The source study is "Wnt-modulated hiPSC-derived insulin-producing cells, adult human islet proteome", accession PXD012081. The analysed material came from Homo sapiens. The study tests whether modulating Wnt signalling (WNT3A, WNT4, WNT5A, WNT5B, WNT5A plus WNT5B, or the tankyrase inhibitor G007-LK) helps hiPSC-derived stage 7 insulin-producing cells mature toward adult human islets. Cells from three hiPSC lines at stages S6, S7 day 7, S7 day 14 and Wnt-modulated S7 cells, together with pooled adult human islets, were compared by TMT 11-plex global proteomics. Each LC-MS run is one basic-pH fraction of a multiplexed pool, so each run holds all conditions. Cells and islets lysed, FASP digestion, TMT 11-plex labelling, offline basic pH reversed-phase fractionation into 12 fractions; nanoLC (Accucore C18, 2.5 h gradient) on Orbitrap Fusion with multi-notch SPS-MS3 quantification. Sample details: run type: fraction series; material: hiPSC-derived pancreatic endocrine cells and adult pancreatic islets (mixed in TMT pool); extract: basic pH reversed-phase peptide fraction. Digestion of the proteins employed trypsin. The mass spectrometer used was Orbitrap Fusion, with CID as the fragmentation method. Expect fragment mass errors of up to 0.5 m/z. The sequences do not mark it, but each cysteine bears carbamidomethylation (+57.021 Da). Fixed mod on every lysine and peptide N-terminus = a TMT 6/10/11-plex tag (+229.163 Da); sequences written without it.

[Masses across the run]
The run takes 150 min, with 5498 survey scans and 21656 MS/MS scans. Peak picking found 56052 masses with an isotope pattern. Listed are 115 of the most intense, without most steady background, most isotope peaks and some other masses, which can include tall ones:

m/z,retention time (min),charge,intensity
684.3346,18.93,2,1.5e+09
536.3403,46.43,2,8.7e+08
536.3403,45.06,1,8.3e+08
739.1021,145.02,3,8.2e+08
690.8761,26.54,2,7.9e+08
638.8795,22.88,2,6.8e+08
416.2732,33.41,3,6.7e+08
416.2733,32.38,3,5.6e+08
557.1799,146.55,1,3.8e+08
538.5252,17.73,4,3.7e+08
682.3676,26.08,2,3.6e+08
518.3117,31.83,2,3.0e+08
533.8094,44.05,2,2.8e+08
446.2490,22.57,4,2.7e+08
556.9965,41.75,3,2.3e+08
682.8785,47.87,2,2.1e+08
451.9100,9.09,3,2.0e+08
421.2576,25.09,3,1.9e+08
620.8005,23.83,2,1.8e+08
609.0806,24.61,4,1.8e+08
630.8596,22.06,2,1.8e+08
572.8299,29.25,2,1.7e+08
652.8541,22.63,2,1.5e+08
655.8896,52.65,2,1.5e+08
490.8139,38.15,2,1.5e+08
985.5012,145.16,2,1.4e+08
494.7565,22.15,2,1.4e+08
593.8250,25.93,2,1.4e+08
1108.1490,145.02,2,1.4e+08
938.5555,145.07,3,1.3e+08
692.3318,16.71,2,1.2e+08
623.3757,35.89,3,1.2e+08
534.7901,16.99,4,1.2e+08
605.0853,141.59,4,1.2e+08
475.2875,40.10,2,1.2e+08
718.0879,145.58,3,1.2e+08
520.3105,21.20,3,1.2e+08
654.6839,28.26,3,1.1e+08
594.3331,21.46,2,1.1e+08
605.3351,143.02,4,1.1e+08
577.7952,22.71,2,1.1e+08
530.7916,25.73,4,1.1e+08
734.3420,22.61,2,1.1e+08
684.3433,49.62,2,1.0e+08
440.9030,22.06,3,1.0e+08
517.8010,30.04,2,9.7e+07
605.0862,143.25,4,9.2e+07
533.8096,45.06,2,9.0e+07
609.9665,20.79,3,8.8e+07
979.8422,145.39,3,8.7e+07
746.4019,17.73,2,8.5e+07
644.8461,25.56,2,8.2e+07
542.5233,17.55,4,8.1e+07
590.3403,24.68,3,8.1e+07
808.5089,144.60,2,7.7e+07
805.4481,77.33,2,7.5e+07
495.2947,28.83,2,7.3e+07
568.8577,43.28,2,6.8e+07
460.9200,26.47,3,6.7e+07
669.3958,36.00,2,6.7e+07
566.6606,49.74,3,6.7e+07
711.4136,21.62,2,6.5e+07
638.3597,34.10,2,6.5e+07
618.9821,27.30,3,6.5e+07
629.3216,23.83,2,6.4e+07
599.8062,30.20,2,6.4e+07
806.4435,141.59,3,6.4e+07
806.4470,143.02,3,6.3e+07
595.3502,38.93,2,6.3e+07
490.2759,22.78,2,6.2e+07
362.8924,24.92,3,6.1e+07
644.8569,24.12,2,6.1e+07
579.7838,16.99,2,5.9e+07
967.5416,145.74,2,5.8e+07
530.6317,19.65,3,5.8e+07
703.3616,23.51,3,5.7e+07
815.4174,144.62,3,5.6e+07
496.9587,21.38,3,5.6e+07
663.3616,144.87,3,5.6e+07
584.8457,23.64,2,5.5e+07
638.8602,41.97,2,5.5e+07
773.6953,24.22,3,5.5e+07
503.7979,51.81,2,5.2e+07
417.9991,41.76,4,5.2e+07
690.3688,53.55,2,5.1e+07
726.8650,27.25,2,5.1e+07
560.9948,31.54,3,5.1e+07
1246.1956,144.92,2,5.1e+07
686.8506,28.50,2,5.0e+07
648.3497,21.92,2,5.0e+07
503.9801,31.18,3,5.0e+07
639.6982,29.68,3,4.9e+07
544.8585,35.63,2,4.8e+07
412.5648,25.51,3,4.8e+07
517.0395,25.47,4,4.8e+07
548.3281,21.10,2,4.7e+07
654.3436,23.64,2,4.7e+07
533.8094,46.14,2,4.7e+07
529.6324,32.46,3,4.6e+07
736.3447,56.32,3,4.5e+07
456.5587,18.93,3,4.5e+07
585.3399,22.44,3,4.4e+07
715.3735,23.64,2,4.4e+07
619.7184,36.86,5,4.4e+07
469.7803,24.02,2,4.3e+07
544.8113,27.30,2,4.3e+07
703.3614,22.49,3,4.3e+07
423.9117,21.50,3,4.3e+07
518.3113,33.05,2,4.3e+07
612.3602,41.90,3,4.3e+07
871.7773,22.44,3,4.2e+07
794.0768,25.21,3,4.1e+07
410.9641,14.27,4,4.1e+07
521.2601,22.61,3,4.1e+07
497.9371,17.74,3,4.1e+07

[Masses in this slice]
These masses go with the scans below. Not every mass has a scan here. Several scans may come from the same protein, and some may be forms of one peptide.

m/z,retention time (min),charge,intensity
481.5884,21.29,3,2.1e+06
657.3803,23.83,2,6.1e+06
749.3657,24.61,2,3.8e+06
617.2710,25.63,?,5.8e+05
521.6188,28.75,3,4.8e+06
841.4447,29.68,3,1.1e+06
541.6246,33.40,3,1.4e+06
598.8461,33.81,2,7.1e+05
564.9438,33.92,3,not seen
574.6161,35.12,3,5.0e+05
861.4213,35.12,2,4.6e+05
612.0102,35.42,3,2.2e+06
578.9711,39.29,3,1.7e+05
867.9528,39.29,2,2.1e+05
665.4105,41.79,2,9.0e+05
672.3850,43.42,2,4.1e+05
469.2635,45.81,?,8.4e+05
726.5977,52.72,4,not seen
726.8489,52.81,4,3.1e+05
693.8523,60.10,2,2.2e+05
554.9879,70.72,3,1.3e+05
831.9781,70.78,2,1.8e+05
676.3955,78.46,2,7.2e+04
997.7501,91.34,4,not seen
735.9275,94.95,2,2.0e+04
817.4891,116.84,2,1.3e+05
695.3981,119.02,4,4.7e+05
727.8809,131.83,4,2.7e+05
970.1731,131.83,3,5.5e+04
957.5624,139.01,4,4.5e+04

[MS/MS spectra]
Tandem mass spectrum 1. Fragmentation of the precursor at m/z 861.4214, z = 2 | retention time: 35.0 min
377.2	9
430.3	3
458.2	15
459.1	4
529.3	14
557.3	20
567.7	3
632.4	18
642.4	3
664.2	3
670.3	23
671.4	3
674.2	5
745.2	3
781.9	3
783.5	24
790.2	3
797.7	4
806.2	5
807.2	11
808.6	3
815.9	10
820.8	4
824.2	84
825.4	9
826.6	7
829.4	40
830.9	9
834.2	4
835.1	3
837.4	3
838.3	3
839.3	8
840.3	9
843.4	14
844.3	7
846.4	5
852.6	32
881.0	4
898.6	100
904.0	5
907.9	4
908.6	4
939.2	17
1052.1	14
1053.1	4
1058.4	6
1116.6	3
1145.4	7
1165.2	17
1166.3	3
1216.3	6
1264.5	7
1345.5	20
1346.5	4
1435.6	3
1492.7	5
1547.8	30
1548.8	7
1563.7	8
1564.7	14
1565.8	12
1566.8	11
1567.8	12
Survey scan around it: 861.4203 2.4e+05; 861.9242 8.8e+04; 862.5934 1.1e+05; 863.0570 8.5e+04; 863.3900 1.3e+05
Fragment annotation:
ion	m/z
y_3	377.2
a_3	430.3
b_3	458.2
b_3 M+1	459.1
a_4	529.3
b_4	557.3
a_5	642.4
y_6	664.2
b_5	670.3
b_5 M+1	671.4
b_6	783.5
y_7-H2O	806.2
y_7-NH3	807.2
y_7	824.2
precursor-H2O++	852.6
b_7	898.6
y_8	939.2
b_8	1058.4
b_9	1145.4
y_10	1165.2
y_10 M+1	1166.3
y_11	1264.5
b_11	1345.5
b_11 M+1	1346.5
y_13	1435.6
b_13	1547.8
b_13 M+1	1548.8
Shortlist:
* GGNVLLDCSAESDR [0.99]
Protein: Netrin receptor DCC (DCC, P43146)

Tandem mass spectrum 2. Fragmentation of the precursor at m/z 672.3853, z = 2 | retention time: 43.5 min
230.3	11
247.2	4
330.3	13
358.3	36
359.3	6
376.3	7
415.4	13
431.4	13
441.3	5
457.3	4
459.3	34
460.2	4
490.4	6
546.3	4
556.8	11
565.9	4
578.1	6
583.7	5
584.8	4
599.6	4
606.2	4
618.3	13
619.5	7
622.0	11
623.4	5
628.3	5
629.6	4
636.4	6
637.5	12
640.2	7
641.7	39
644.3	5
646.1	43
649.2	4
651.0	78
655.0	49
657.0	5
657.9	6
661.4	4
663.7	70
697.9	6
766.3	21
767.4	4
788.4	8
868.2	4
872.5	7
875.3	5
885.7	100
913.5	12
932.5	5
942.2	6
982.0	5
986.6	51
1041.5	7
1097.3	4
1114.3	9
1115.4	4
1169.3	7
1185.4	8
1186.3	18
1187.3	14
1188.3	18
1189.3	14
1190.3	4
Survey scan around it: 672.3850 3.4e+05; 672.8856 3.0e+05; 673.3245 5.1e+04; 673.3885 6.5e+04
Fragment annotation:
ion	m/z
a_1	330.3
b_1	358.3
b_1 M+1	359.3
y_4 or a_2	431.4
b_2-H2O	441.3
b_2	459.3
b_2 M+1	460.2
b_4-NH3	636.4
precursor-H2O++	663.7
b_5	766.3
b_5 M+1	767.4
y_7	788.4
y_8	885.7
b_6	913.5
y_9	986.6
b_7	1041.5
Shortlist:
* QTPPLFQAGR [0.99]
Protein: Meteorin (METRN, Q9UJH8)

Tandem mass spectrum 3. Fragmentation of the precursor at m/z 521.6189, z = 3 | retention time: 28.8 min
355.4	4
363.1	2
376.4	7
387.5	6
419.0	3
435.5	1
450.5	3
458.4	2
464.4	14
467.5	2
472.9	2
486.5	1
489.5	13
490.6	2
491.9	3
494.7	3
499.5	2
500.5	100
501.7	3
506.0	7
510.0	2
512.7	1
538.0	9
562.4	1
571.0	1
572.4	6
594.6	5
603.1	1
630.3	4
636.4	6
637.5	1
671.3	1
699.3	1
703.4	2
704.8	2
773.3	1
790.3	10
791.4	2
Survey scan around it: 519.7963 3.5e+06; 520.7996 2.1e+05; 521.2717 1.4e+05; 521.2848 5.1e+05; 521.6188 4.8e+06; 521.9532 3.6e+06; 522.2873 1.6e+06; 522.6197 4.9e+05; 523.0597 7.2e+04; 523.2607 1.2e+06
Fragment annotation:
ion	m/z
y_1	376.4
b_6++	464.4
y_5++	467.5
y_2	489.5
y_2 M+1	490.6
b_7++	538.0
b_4	630.3
y_3	636.4
y_3 M+1	637.5
b_5	790.3
b_5 M+1	791.4
Shortlist:
* EASICHM(ox)LK [0.99]
Protein: Isoform 2 of Peripheral plasma membrane protein CASK (CASK, O14936-2) (or a close relative)

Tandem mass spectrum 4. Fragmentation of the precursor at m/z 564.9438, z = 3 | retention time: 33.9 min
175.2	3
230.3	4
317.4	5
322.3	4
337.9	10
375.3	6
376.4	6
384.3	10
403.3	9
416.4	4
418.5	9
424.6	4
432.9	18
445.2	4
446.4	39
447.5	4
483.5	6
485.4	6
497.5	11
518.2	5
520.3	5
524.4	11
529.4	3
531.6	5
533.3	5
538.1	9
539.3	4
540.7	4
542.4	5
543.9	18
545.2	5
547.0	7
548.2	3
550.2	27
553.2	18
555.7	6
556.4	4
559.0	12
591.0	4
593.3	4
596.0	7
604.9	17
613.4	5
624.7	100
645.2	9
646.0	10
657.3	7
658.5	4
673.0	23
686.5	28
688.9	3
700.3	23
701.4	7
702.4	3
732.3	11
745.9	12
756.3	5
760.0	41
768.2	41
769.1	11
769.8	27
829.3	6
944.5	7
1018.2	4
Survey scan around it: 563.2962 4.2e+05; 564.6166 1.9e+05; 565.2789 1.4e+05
Fragment annotation:
ion	m/z
y_1	175.2
b_1	317.4
y_2	322.3
b_5++	432.9
b_2	446.4
b_2 M+1	447.5
y_3	485.4
b_6++	497.5
precursor-H2O+++	559.0
b_3	593.3
b_8++	604.9
y_4	613.4
y_9++	624.7
b_9++	686.5
y_10++	688.9
y_5	700.3
y_5 M+1	701.4
b_4-NH3	732.3
b_10++	760.0
y_6	829.3
y_7	944.5
Shortlist:
* SEFRDESQYFR [0.99]
Protein: Phosphatidylinositol 3,4,5-trisphosphate-dependent Rac exchanger 1 protein (PREX1, Q8TCU6)

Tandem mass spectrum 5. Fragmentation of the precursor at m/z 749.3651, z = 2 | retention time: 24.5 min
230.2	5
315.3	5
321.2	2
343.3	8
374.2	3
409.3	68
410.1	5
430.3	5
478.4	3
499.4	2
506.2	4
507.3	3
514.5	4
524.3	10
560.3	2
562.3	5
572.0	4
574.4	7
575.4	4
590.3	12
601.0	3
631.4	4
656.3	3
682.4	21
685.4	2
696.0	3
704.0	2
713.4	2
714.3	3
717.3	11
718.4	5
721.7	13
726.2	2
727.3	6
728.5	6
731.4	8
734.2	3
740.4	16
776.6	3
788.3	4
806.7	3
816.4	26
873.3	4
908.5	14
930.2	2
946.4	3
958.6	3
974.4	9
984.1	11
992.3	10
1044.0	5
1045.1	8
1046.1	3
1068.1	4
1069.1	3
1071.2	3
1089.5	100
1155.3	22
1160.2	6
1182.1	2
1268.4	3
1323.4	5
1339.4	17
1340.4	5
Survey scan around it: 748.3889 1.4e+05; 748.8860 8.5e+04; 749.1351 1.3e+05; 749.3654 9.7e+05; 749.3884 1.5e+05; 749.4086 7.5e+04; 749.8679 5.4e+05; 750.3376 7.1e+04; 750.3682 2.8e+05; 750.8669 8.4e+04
Fragment annotation:
ion	m/z
a_1	315.3
y_2-NH3	321.2
b_1	343.3
y_3	409.3
y_3 M+1	410.1
b_2	430.3
y_4-H2O	506.2
y_4	524.3
a_3	562.3
b_3	590.3
y_6	682.4
precursor-H2O++	740.4
b_5	816.4
b_6	873.3
y_8	908.5
b_7	974.4
b_8	1089.5
y_10	1155.3
Shortlist:
* ISCPEGTN(deam)AYR [0.99]
Protein: Lithostathine-1-alpha (REG1A, P05451) (or a close relative)

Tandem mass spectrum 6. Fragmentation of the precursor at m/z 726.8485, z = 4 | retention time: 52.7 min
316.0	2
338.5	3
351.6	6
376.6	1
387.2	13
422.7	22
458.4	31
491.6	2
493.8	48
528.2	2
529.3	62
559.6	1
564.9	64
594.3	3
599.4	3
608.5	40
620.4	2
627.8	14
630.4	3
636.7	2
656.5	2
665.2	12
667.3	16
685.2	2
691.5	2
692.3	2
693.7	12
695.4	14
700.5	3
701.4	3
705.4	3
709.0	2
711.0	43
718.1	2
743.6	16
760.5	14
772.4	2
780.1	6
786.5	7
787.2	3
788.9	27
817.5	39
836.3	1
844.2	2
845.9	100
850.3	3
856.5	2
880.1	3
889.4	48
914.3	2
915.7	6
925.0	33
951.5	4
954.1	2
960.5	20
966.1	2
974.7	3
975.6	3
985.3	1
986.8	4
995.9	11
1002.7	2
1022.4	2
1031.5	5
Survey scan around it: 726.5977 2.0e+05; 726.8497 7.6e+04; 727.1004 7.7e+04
Fragment annotation:
ion	m/z
b_15-H2O++ or b_15-NH3++	627.8
b_6	630.4
b_16++	665.2
y_11++	667.3
b_17++	693.7
y_12++	711.0
y_13++	760.5
b_8	772.4
b_19++	786.5
y_14++	788.9
y_15++	817.5
y_16++	845.9
y_17++	889.4
y_18++	925.0
y_19++	960.5
y_20++	995.9
y_21++	1031.5
Shortlist:
* GGGSAAAAAAAAASGGGVSPDN(deam)SIEHSDYR [0.90]
Protein: Pre-B-cell leukemia transcription factor 2 (PBX2, P40425)

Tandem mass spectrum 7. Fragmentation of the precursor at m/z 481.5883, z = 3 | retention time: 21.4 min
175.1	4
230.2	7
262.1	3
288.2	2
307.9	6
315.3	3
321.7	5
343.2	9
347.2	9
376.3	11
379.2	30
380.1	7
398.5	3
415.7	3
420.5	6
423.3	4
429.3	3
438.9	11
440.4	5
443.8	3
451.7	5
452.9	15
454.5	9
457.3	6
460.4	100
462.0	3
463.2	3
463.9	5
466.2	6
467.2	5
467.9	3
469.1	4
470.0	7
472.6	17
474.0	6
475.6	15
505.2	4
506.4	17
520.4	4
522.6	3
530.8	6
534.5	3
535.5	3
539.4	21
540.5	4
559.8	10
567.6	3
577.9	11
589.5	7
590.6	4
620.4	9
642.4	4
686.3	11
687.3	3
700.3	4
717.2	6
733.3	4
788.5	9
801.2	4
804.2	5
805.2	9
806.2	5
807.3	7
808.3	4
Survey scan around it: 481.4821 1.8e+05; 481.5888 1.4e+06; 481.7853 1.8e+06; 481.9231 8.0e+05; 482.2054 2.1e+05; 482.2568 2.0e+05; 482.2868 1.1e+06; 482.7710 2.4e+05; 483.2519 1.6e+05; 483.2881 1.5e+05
Fragment annotation:
ion	m/z
y_1	376.3
b_4++	379.2
b_5++	452.9
precursor-H2O+++	475.6
b_2	505.2
y_2	539.4
y_2 M+1	540.5
b_3	642.4
y_3	686.3
y_3 M+1	687.3
Shortlist:
* QM(ox)HDFYK [0.95]
Protein: Polycomb group RING finger protein 6 (PCGF6, Q9BYE7)

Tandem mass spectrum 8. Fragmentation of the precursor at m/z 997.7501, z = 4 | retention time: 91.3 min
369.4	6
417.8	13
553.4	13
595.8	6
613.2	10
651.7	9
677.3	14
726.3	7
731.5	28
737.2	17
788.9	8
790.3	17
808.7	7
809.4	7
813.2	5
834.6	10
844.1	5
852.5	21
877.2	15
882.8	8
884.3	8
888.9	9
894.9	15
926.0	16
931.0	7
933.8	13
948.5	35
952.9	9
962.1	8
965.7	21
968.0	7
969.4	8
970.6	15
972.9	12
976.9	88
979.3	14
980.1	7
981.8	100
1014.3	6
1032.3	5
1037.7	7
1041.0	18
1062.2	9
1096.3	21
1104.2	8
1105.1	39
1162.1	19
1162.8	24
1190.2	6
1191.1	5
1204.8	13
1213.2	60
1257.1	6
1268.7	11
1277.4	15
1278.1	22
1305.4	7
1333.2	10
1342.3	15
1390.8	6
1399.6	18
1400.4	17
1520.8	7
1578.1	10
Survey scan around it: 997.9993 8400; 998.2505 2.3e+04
Fragment annotation:
ion	m/z
y_3++	417.8
y_5++	553.4
b_9++	595.8
b_4	677.3
y_14+++	737.2
b_5	790.3
y_3	834.6
y_10++ or y_17+++	852.5
b_6	877.2
y_11++	926.0
y_19+++	933.8
b_7	948.5
y_12++	976.9
y_21+++	1014.3
y_13++	1041.0
y_14++	1105.1
y_15++	1162.8
y_16++	1213.2
y_17-H2O++	1268.7
y_17++	1278.1
b_10	1305.4
y_18-H2O++	1333.2
y_18++	1342.3
y_19-H2O++	1390.8
y_19++	1399.6
b_25++	1578.1
Shortlist:
* QGM(ox)DLSANQDEETDQETFQLEIDRDTKK [0.99]
Protein: Fascin (FSCN1, Q16658)

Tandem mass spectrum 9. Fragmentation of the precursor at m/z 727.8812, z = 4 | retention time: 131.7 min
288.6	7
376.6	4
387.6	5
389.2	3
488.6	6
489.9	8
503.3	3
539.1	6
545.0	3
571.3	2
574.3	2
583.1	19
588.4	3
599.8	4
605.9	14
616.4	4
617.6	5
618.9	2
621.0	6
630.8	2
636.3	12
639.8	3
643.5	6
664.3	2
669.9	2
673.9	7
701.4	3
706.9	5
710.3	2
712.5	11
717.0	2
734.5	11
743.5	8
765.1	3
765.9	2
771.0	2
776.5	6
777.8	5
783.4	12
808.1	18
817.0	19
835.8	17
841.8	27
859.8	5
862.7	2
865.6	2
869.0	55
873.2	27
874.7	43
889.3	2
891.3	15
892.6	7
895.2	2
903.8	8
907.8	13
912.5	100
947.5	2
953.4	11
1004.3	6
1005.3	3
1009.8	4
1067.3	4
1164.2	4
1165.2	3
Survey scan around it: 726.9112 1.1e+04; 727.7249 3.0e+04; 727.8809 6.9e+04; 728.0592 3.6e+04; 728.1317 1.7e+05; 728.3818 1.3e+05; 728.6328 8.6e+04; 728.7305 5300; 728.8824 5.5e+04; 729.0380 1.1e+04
Fragment annotation:
ion	m/z
y_4	488.6
y_9++	583.1
y_5	616.4
y_6	776.5
b_5-H2O or y_13-NH3++	783.4
b_20+++	841.8
b_14++	873.2
b_21+++	874.7
y_7	891.3
b_22+++	912.5
b_15++	953.4
b_17++	1067.3
Shortlist:
* THPVHPELVSGTFLCLDCQTVIR [0.99]
Protein: DNA replication licensing factor MCM6 (MCM6, Q14566)

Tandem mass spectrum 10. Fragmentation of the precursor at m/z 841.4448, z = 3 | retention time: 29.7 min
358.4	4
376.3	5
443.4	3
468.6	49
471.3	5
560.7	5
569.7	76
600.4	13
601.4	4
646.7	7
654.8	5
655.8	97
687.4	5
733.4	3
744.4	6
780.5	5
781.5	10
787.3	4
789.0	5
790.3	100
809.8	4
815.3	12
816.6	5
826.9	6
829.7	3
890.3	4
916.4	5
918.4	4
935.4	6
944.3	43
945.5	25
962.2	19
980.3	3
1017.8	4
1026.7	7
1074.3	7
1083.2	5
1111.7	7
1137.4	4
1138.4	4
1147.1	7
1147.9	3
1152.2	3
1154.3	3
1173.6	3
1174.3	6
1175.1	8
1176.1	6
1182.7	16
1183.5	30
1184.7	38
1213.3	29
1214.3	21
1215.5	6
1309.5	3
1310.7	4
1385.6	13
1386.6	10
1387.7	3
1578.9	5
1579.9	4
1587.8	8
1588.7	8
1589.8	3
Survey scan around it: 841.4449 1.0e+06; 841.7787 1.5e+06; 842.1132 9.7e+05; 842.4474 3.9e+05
Fragment annotation:
ion	m/z
y_1	376.3
y_4++	468.6
b_3	471.3
y_6++	569.7
b_4	600.4
b_4 M+1	601.4
y_8++	655.8
b_5	687.4
y_2	733.4
b_6	744.4
y_11++	790.3
b_7	815.3
y_4	935.4
b_8	944.3
y_15++	962.2
y_16++	1026.7
y_17++	1083.2
y_18++	1111.7
b_11	1213.3
b_11 M+1	1214.3
y_8	1309.5
y_8 M+1	1310.7
b_13	1385.6
b_13 M+1	1386.6
y_11	1578.9
y_11 M+1	1579.9
b_15	1587.8
b_15 M+1	1588.7
Shortlist:
* AGLESGAEPGDGDSDTTKK [0.99]
Protein: H/ACA ribonucleoprotein complex subunit DKC1 (DKC1, O60832)

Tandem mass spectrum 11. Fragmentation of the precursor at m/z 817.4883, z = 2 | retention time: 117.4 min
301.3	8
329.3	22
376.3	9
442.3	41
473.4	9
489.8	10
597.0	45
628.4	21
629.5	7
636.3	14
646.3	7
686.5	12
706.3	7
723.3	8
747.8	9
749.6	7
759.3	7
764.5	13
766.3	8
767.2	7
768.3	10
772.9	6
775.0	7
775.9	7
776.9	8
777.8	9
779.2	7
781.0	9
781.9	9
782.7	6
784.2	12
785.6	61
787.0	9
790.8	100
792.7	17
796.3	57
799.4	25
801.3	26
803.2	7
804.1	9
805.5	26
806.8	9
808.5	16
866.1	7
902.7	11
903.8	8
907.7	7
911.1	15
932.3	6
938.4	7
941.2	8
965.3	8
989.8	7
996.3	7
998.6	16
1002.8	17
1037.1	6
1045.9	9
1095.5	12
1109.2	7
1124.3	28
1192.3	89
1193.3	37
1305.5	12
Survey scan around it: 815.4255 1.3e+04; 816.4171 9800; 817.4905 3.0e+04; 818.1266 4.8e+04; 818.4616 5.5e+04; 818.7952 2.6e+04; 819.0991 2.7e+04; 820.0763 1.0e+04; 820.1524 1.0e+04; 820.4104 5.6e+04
Fragment annotation:
ion	m/z
a_1	301.3
b_1	329.3
y_1	376.3
b_2	442.3
y_9++	597.0
y_3 or b_4	636.3
y_4-NH3	706.3
y_4	723.3
b_6	764.5
precursor-H2O++	808.5
y_7 or b_8	998.6
y_8 or b_9	1095.5
y_9	1192.3
y_9 M+1	1193.3
y_10	1305.5
Shortlist:
* VIPPGAFSPYK [0.99]
Protein: Slit homolog 2 protein (SLIT2, O94813)

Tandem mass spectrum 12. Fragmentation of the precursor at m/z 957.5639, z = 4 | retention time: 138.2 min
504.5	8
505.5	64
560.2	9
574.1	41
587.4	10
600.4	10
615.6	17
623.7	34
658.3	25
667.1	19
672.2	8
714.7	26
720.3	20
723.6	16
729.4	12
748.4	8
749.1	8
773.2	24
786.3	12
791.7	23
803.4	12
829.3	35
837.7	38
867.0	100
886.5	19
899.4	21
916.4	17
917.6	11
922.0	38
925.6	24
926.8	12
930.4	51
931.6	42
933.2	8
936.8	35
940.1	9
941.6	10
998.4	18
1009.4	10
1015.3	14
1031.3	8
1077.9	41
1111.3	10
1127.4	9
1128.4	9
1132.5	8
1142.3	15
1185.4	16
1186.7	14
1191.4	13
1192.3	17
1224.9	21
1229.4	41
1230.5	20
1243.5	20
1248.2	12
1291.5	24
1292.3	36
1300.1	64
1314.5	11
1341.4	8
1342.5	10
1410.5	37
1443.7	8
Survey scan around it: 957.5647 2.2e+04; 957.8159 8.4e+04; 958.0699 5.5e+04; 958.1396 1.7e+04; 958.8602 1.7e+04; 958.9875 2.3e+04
Fragment annotation:
ion	m/z
y_2	504.5
b_5++	505.5
b_6++	574.1
b_1	587.4
b_7++	623.7
b_8++	667.1
y_4	720.3
b_9++	723.6
b_10++	773.2
b_15+++	791.7
b_16+++	829.3
b_11++	837.7
b_17+++	867.0
b_18+++	899.4
y_6	930.4
b_19+++	933.2
y_15++	1077.9
y_8	1132.5
y_16++	1142.3
b_15++	1186.7
y_9	1229.4
y_9 M+1	1230.5
b_16++	1243.5
y_18++	1248.2
b_17++	1300.1
y_20++	1341.4
y_10	1342.5
Shortlist:
* KPLPDHVSIVEPKDEILPTTPISEQK [0.99]
Protein: Small ribosomal subunit protein uS3 (RPS3, P23396)

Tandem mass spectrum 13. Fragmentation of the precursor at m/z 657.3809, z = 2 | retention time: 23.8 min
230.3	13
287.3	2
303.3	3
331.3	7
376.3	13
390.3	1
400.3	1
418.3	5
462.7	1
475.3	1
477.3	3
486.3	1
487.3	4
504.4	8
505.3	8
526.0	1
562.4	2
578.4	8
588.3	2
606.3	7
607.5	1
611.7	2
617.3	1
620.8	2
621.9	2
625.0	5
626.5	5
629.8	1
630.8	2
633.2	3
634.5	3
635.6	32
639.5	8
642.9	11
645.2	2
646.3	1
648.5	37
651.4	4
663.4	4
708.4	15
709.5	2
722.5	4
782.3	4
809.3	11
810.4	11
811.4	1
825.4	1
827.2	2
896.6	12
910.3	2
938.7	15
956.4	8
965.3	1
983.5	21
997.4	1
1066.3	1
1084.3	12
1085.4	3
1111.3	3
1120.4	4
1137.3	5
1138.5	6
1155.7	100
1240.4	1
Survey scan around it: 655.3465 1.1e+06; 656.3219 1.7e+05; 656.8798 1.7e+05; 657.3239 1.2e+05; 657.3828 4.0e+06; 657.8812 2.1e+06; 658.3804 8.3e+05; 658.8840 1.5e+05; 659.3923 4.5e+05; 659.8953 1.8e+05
Fragment annotation:
ion	m/z
a_1	303.3
b_1	331.3
y_1	376.3
a_2	390.3
b_2	418.3
a_3	477.3
b_3-H2O	487.3
y_2	504.4
b_3	505.3
a_4	578.4
b_4-H2O	588.3
b_4	606.3
b_4 M+1	607.5
y_3-NH3	634.5
precursor-H2O++	648.5
y_3	651.4
b_5	663.4
y_4	708.4
y_4 M+1	709.5
y_6	896.6
y_7	983.5
Shortlist:
* TSSTGFQK [0.90]
Protein: Lithostathine-1-alpha (REG1A, P05451)

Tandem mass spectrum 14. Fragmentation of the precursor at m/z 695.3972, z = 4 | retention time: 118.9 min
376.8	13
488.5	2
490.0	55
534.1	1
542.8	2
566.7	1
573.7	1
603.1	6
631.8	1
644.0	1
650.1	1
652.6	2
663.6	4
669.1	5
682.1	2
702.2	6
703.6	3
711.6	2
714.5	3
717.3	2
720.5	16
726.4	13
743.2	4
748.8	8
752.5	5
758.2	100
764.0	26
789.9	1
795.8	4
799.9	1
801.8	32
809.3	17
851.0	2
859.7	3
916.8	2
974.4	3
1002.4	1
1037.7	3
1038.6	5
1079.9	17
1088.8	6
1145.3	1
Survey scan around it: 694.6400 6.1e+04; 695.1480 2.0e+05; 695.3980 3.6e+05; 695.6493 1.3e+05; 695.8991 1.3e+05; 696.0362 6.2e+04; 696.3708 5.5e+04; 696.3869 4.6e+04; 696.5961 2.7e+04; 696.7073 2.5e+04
Fragment annotation:
ion	m/z
b_8++	652.6
y_4	703.6
b_4	717.3
y_17+++	726.4
b_10++	752.5
y_13++	795.8
b_11++	809.3
b_12++	859.7
b_14++	974.4
b_17-H2O++ or y_17-H2O++	1079.9
Shortlist:
* MIQDGKGDVTITNDGATILK picked at isotope +1 [0.75]
* MIQDGKGDVTITN(deam)DGATILK [0.10]
Protein: T-complex protein 1 subunit delta (CCT4, P50991)

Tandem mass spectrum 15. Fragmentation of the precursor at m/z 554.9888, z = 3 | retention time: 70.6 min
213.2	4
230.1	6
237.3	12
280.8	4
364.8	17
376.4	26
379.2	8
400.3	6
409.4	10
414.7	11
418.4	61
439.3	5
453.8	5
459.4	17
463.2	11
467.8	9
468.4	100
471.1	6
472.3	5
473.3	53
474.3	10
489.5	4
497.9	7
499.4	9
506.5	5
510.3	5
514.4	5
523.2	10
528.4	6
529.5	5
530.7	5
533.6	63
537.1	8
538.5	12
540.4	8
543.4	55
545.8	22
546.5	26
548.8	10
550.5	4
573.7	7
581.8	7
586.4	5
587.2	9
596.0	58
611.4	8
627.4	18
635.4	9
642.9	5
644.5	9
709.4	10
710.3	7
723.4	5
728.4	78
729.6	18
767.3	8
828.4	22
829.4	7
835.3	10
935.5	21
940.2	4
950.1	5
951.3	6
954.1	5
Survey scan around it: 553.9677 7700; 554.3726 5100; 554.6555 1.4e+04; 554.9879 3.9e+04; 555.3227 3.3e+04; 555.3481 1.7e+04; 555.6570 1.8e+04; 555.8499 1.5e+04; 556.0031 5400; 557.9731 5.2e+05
Fragment annotation:
ion	m/z
y_2++	237.3
y_3++	280.8
b_5++	364.8
y_1	376.4
y_6-H2O++	459.4
y_6++	468.4
y_2	473.3
y_2 M+1	474.3
b_3	528.4
b_8-H2O++ or y_3-NH3	543.4
b_9++	596.0
b_4	627.4
b_10-H2O++	635.4
b_10++	644.5
y_4	723.4
b_5	728.4
b_5 M+1	729.6
y_6	935.5
Shortlist:
* ALNVTPDYSPK [0.99]
Protein: Tetratricopeptide repeat protein 5 (TTC5, Q8N0Z6)

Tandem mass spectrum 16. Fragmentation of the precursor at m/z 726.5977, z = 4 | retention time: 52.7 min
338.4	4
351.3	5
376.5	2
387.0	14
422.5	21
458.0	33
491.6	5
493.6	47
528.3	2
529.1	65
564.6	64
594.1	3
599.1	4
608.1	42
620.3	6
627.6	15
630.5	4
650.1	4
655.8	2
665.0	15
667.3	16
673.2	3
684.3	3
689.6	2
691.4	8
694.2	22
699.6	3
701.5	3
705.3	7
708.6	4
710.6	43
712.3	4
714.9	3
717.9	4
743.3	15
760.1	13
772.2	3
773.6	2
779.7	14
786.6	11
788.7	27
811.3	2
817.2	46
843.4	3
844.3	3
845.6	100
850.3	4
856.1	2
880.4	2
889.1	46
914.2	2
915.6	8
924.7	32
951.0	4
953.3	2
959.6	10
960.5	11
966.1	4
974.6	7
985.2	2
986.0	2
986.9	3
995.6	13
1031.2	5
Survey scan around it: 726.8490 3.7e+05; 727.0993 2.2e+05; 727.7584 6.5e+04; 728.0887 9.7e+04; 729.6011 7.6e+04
Relative to scan 6, the neutral mass is about 1.00 Da lighter. The peaks in common include that scan's y_12++, y_13++, y_15++, y_16++, y_17++, y_18++, y_20++ and y_21++.
Fragment annotation:
ion	m/z
y_2	338.4
b_15-H2O++	627.6
b_6	630.5
b_16++	665.0
b_7	701.5
y_12++	710.6
b_18++	743.3
y_13++	760.1
b_19++	786.6
y_15++	817.2
b_9	843.4
y_16++	845.6
y_17++	889.1
y_18++	924.7
y_20++	995.6
y_21++	1031.2
Shortlist:
* GGGSAAAAAAAAASGGGVSPDNSIEHSDYR [0.90]
Protein: Pre-B-cell leukemia transcription factor 2 (PBX2, P40425)

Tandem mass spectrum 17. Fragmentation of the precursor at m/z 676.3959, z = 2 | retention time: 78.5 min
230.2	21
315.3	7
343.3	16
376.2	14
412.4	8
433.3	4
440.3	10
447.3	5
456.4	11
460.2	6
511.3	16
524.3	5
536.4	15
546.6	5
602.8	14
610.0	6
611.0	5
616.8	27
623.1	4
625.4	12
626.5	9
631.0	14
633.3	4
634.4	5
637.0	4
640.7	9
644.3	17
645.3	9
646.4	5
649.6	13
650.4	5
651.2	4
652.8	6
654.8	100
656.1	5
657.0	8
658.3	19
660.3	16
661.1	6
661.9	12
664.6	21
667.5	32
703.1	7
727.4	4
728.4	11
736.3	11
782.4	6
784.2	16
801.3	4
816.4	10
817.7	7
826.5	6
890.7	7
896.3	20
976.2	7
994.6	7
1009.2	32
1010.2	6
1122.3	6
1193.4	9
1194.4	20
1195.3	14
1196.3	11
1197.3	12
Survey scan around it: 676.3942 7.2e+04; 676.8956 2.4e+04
Fragment annotation:
ion	m/z
a_1	315.3
b_1	343.3
y_1	376.2
b_2	456.4
y_2	536.4
precursor-H2O++	667.5
y_4	736.3
b_5	816.4
y_5	896.3
y_6	1009.2
y_6 M+1	1010.2
Shortlist:
* ILCISCK [0.55]
* ILCSICK [0.10]
* LICSLCK [0.10]

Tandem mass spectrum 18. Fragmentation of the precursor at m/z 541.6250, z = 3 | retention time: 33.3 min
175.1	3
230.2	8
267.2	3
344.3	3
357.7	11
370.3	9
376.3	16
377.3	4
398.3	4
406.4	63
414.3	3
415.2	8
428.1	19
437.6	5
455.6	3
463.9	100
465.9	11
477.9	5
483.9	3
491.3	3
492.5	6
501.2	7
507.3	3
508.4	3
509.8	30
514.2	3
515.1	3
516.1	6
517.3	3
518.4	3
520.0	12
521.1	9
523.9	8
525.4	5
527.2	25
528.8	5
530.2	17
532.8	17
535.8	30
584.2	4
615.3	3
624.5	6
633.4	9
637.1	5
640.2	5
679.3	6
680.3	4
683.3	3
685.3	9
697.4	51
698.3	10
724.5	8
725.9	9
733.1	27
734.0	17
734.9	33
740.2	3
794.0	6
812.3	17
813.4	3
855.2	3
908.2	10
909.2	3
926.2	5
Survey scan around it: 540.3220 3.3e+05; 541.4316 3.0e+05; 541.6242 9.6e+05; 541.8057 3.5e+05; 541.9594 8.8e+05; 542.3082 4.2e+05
Fragment annotation:
ion	m/z
y_1	376.3
b_4++	406.4
b_5++	463.9
precursor-H2O+++	535.8
y_4	697.4
y_4 M+1	698.3
y_5	812.3
y_5 M+1	813.4
Shortlist:
* FRYDDGTYK [0.98]
Protein: Phosphatidylinositol 3,4,5-trisphosphate-dependent Rac exchanger 1 protein (PREX1, Q8TCU6)

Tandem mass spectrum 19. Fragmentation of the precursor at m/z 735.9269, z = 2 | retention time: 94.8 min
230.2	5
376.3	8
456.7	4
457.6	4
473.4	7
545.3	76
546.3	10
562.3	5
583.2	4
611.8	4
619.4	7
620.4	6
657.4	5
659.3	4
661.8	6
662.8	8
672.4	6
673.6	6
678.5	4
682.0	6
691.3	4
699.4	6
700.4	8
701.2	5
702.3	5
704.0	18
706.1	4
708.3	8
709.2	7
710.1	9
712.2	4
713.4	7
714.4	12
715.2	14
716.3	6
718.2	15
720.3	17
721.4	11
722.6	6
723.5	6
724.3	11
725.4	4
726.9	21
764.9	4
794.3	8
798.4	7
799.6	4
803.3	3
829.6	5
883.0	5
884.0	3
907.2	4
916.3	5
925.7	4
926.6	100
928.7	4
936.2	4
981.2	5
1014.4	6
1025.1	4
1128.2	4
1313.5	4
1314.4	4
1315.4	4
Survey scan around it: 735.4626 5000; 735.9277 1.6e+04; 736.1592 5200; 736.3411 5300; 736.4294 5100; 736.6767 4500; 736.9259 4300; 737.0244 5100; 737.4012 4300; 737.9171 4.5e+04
Fragment annotation:
ion	m/z
b_3	545.3
b_3 M+1	546.3
b_5	699.4
precursor-H2O++	726.9
b_6	798.4
y_9	829.6
y_10	926.6
Shortlist:
* LSDPGVGLGALSR [0.25]
Protein: Non-receptor tyrosine-protein kinase TYK2 (TYK2, P29597), if the peptide is right

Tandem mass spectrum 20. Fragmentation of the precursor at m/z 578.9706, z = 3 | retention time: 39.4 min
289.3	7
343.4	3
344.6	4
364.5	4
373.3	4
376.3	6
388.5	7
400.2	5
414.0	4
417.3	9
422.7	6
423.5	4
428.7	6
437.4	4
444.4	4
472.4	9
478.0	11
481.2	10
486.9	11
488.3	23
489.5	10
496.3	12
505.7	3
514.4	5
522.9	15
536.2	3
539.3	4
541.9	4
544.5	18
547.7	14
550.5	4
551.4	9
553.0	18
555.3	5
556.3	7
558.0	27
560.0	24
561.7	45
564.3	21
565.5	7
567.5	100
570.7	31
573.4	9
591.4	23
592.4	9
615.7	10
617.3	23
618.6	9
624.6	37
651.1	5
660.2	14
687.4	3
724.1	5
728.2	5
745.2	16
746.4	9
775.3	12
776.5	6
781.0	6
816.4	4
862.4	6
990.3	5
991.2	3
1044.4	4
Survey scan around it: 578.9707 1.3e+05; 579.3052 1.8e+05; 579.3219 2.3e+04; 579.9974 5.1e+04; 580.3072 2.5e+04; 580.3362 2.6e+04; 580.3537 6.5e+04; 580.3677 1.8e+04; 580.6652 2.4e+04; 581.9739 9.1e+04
Fragment annotation:
ion	m/z
y_2	289.3
b_1	343.4
y_6++	373.3
y_3-NH3	400.2
y_3	417.3
y_7++	437.4
b_2	444.4
y_8++	481.2
b_7-H2O++	486.9
y_4	488.3
b_8++	560.0
b_3	591.4
b_3 M+1	592.4
y_5	617.3
b_9++	624.6
b_10++	660.2
b_5	775.3
b_5 M+1	776.5
b_12++	781.0
Shortlist:
* ITFPSSQQEAQNR [0.99]
Protein: Chromosome transmission fidelity protein 18 homolog (CHTF18, Q8WVB6)

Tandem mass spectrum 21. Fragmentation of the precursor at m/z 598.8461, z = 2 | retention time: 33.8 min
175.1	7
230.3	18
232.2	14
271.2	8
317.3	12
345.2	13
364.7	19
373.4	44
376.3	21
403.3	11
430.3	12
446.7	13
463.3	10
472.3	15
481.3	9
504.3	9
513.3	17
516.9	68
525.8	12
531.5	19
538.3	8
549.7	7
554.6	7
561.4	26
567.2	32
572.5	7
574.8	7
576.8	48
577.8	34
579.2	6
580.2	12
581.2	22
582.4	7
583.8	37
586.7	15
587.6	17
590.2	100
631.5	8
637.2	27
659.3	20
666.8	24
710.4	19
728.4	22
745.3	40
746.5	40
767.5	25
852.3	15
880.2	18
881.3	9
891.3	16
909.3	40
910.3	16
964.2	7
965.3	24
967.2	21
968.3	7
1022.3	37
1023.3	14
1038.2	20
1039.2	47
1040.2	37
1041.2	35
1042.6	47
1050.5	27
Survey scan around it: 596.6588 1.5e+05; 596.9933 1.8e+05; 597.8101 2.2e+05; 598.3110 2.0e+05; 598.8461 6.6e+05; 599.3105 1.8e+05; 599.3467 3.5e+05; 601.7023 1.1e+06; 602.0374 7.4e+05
Fragment annotation:
ion	m/z
y_1	175.1
y_2-NH3	271.2
b_1	317.3
b_2	430.3
b_3-H2O	513.3
b_3	531.5
y_4	538.3
precursor-H2O++	590.2
b_4	659.3
b_5-H2O	728.4
y_6	767.5
Shortlist:
* SLTQSYLR [0.99]
Protein: Nuclear pore complex protein Nup98-Nup96 (NUP98, P52948)

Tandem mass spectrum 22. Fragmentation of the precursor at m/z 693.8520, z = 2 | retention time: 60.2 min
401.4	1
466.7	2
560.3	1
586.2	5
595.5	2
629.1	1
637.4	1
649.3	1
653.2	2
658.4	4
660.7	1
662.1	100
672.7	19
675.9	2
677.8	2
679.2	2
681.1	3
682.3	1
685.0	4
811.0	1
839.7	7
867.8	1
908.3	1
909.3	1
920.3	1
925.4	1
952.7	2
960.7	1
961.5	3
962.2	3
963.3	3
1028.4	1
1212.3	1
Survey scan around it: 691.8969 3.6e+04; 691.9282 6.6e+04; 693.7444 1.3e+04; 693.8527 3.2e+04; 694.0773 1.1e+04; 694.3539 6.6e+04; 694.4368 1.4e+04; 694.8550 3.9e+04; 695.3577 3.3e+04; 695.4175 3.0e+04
Fragment annotation:
ion	m/z
b_3-NH3	586.2
precursor-H2O++	685.0
Shortlist:
* EMLM(ox)GIYER [0.60]
* EM(ox)LMGIYER [0.25]
The peaks do not settle the modification site.
Protein: IQ motif and SEC7 domain-containing protein 1 (IQSEC1, Q6DN90)

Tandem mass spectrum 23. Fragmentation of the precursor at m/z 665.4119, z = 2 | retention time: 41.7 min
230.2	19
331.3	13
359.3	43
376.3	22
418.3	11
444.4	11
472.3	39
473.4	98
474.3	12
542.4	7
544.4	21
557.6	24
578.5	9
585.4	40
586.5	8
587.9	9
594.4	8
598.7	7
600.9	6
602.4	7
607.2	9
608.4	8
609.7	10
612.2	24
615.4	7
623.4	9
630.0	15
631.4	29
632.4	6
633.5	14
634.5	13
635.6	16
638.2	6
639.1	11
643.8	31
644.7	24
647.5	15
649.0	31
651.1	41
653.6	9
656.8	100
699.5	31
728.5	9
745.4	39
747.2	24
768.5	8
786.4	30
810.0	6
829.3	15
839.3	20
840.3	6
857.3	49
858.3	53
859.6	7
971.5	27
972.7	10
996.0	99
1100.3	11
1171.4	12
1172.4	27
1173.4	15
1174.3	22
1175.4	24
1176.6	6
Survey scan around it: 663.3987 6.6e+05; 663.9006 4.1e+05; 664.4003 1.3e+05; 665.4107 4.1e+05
Fragment annotation:
ion	m/z
a_1	331.3
b_1	359.3
y_1	376.3
a_2	444.4
b_2	472.3
y_2	473.4
y_2 M+1	474.3
y_3	544.4
b_3	585.4
b_3 M+1	586.5
y_4	631.4
y_4 M+1	632.4
precursor-H2O++	656.8
b_4	699.5
y_5	745.4
b_5-H2O	768.5
b_5	786.4
y_6	858.3
Shortlist:
* EILNSAPK [0.99]
Protein: Zinc finger protein 462 (ZNF462, Q96JM2)

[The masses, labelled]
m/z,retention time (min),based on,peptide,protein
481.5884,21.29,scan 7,QM(ox)HDFYK,PCGF6
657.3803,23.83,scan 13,TSSTGFQK,REG1A
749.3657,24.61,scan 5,ISCPEGTN(deam)AYR,REG1A (or a close relative)
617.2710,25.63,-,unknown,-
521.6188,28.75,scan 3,EASICHM(ox)LK,CASK (or a close relative)
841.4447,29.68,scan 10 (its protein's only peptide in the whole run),AGLESGAEPGDGDSDTTKK,DKC1 (rests on one peptide)
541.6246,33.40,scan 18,FRYDDGTYK,PREX1
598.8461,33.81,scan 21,SLTQSYLR,NUP98
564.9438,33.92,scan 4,SEFRDESQYFR,PREX1
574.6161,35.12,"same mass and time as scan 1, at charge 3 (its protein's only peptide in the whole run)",GGNVLLDCSAESDR,DCC (rests on one peptide)
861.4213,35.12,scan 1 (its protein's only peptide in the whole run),GGNVLLDCSAESDR,DCC (rests on one peptide)
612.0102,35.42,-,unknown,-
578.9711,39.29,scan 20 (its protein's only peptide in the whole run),ITFPSSQQEAQNR,CHTF18 (rests on one peptide)
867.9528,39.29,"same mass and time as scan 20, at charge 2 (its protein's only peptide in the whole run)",ITFPSSQQEAQNR,CHTF18 (rests on one peptide)
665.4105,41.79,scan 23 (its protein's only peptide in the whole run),EILNSAPK,ZNF462 (rests on one peptide)
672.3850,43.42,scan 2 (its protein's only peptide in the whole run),QTPPLFQAGR,METRN (rests on one peptide)
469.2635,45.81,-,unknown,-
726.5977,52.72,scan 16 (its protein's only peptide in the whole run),GGGSAAAAAAAAASGGGVSPDNSIEHSDYR,PBX2 (rests on one peptide)
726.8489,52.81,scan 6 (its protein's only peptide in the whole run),GGGSAAAAAAAAASGGGVSPDN(deam)SIEHSDYR,PBX2 (rests on one peptide)
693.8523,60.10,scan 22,EMLM(ox)GIYER (site uncertain),IQSEC1
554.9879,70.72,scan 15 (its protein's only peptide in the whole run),ALNVTPDYSPK,TTC5 (rests on one peptide)
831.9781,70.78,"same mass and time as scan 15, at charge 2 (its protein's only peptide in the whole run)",ALNVTPDYSPK,TTC5 (rests on one peptide)
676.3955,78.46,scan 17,ILCISCK (uncertain),-
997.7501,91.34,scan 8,QGM(ox)DLSANQDEETDQETFQLEIDRDTKK,FSCN1
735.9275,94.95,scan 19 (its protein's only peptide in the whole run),LSDPGVGLGALSR (only a guess),"TYK2, if the peptide is right (rests on one peptide)"
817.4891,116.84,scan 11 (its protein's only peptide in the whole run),VIPPGAFSPYK,SLIT2 (rests on one peptide)
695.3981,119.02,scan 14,MIQDGKGDVTITNDGATILK picked at isotope +1 (modification uncertain),CCT4
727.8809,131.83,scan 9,THPVHPELVSGTFLCLDCQTVIR,MCM6
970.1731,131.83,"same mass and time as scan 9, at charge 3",THPVHPELVSGTFLCLDCQTVIR,MCM6
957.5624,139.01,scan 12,KPLPDHVSIVEPKDEILPTTPISEQK,RPS3

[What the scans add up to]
- Scans 4 and 18: 2 peptides of Phosphatidylinositol 3,4,5-trisphosphate-dependent Rac exchanger 1 protein (PREX1, Q8TCU6). These scans cover residues 494-502 and 584-594 of its 1659 residues.
- Scans 5 and 13: 2 peptides of Lithostathine-1-alpha (REG1A, P05451). These scans cover residues 34-44 and 141-148 of its 166 residues. 1 of the peptides could also come from a close relative.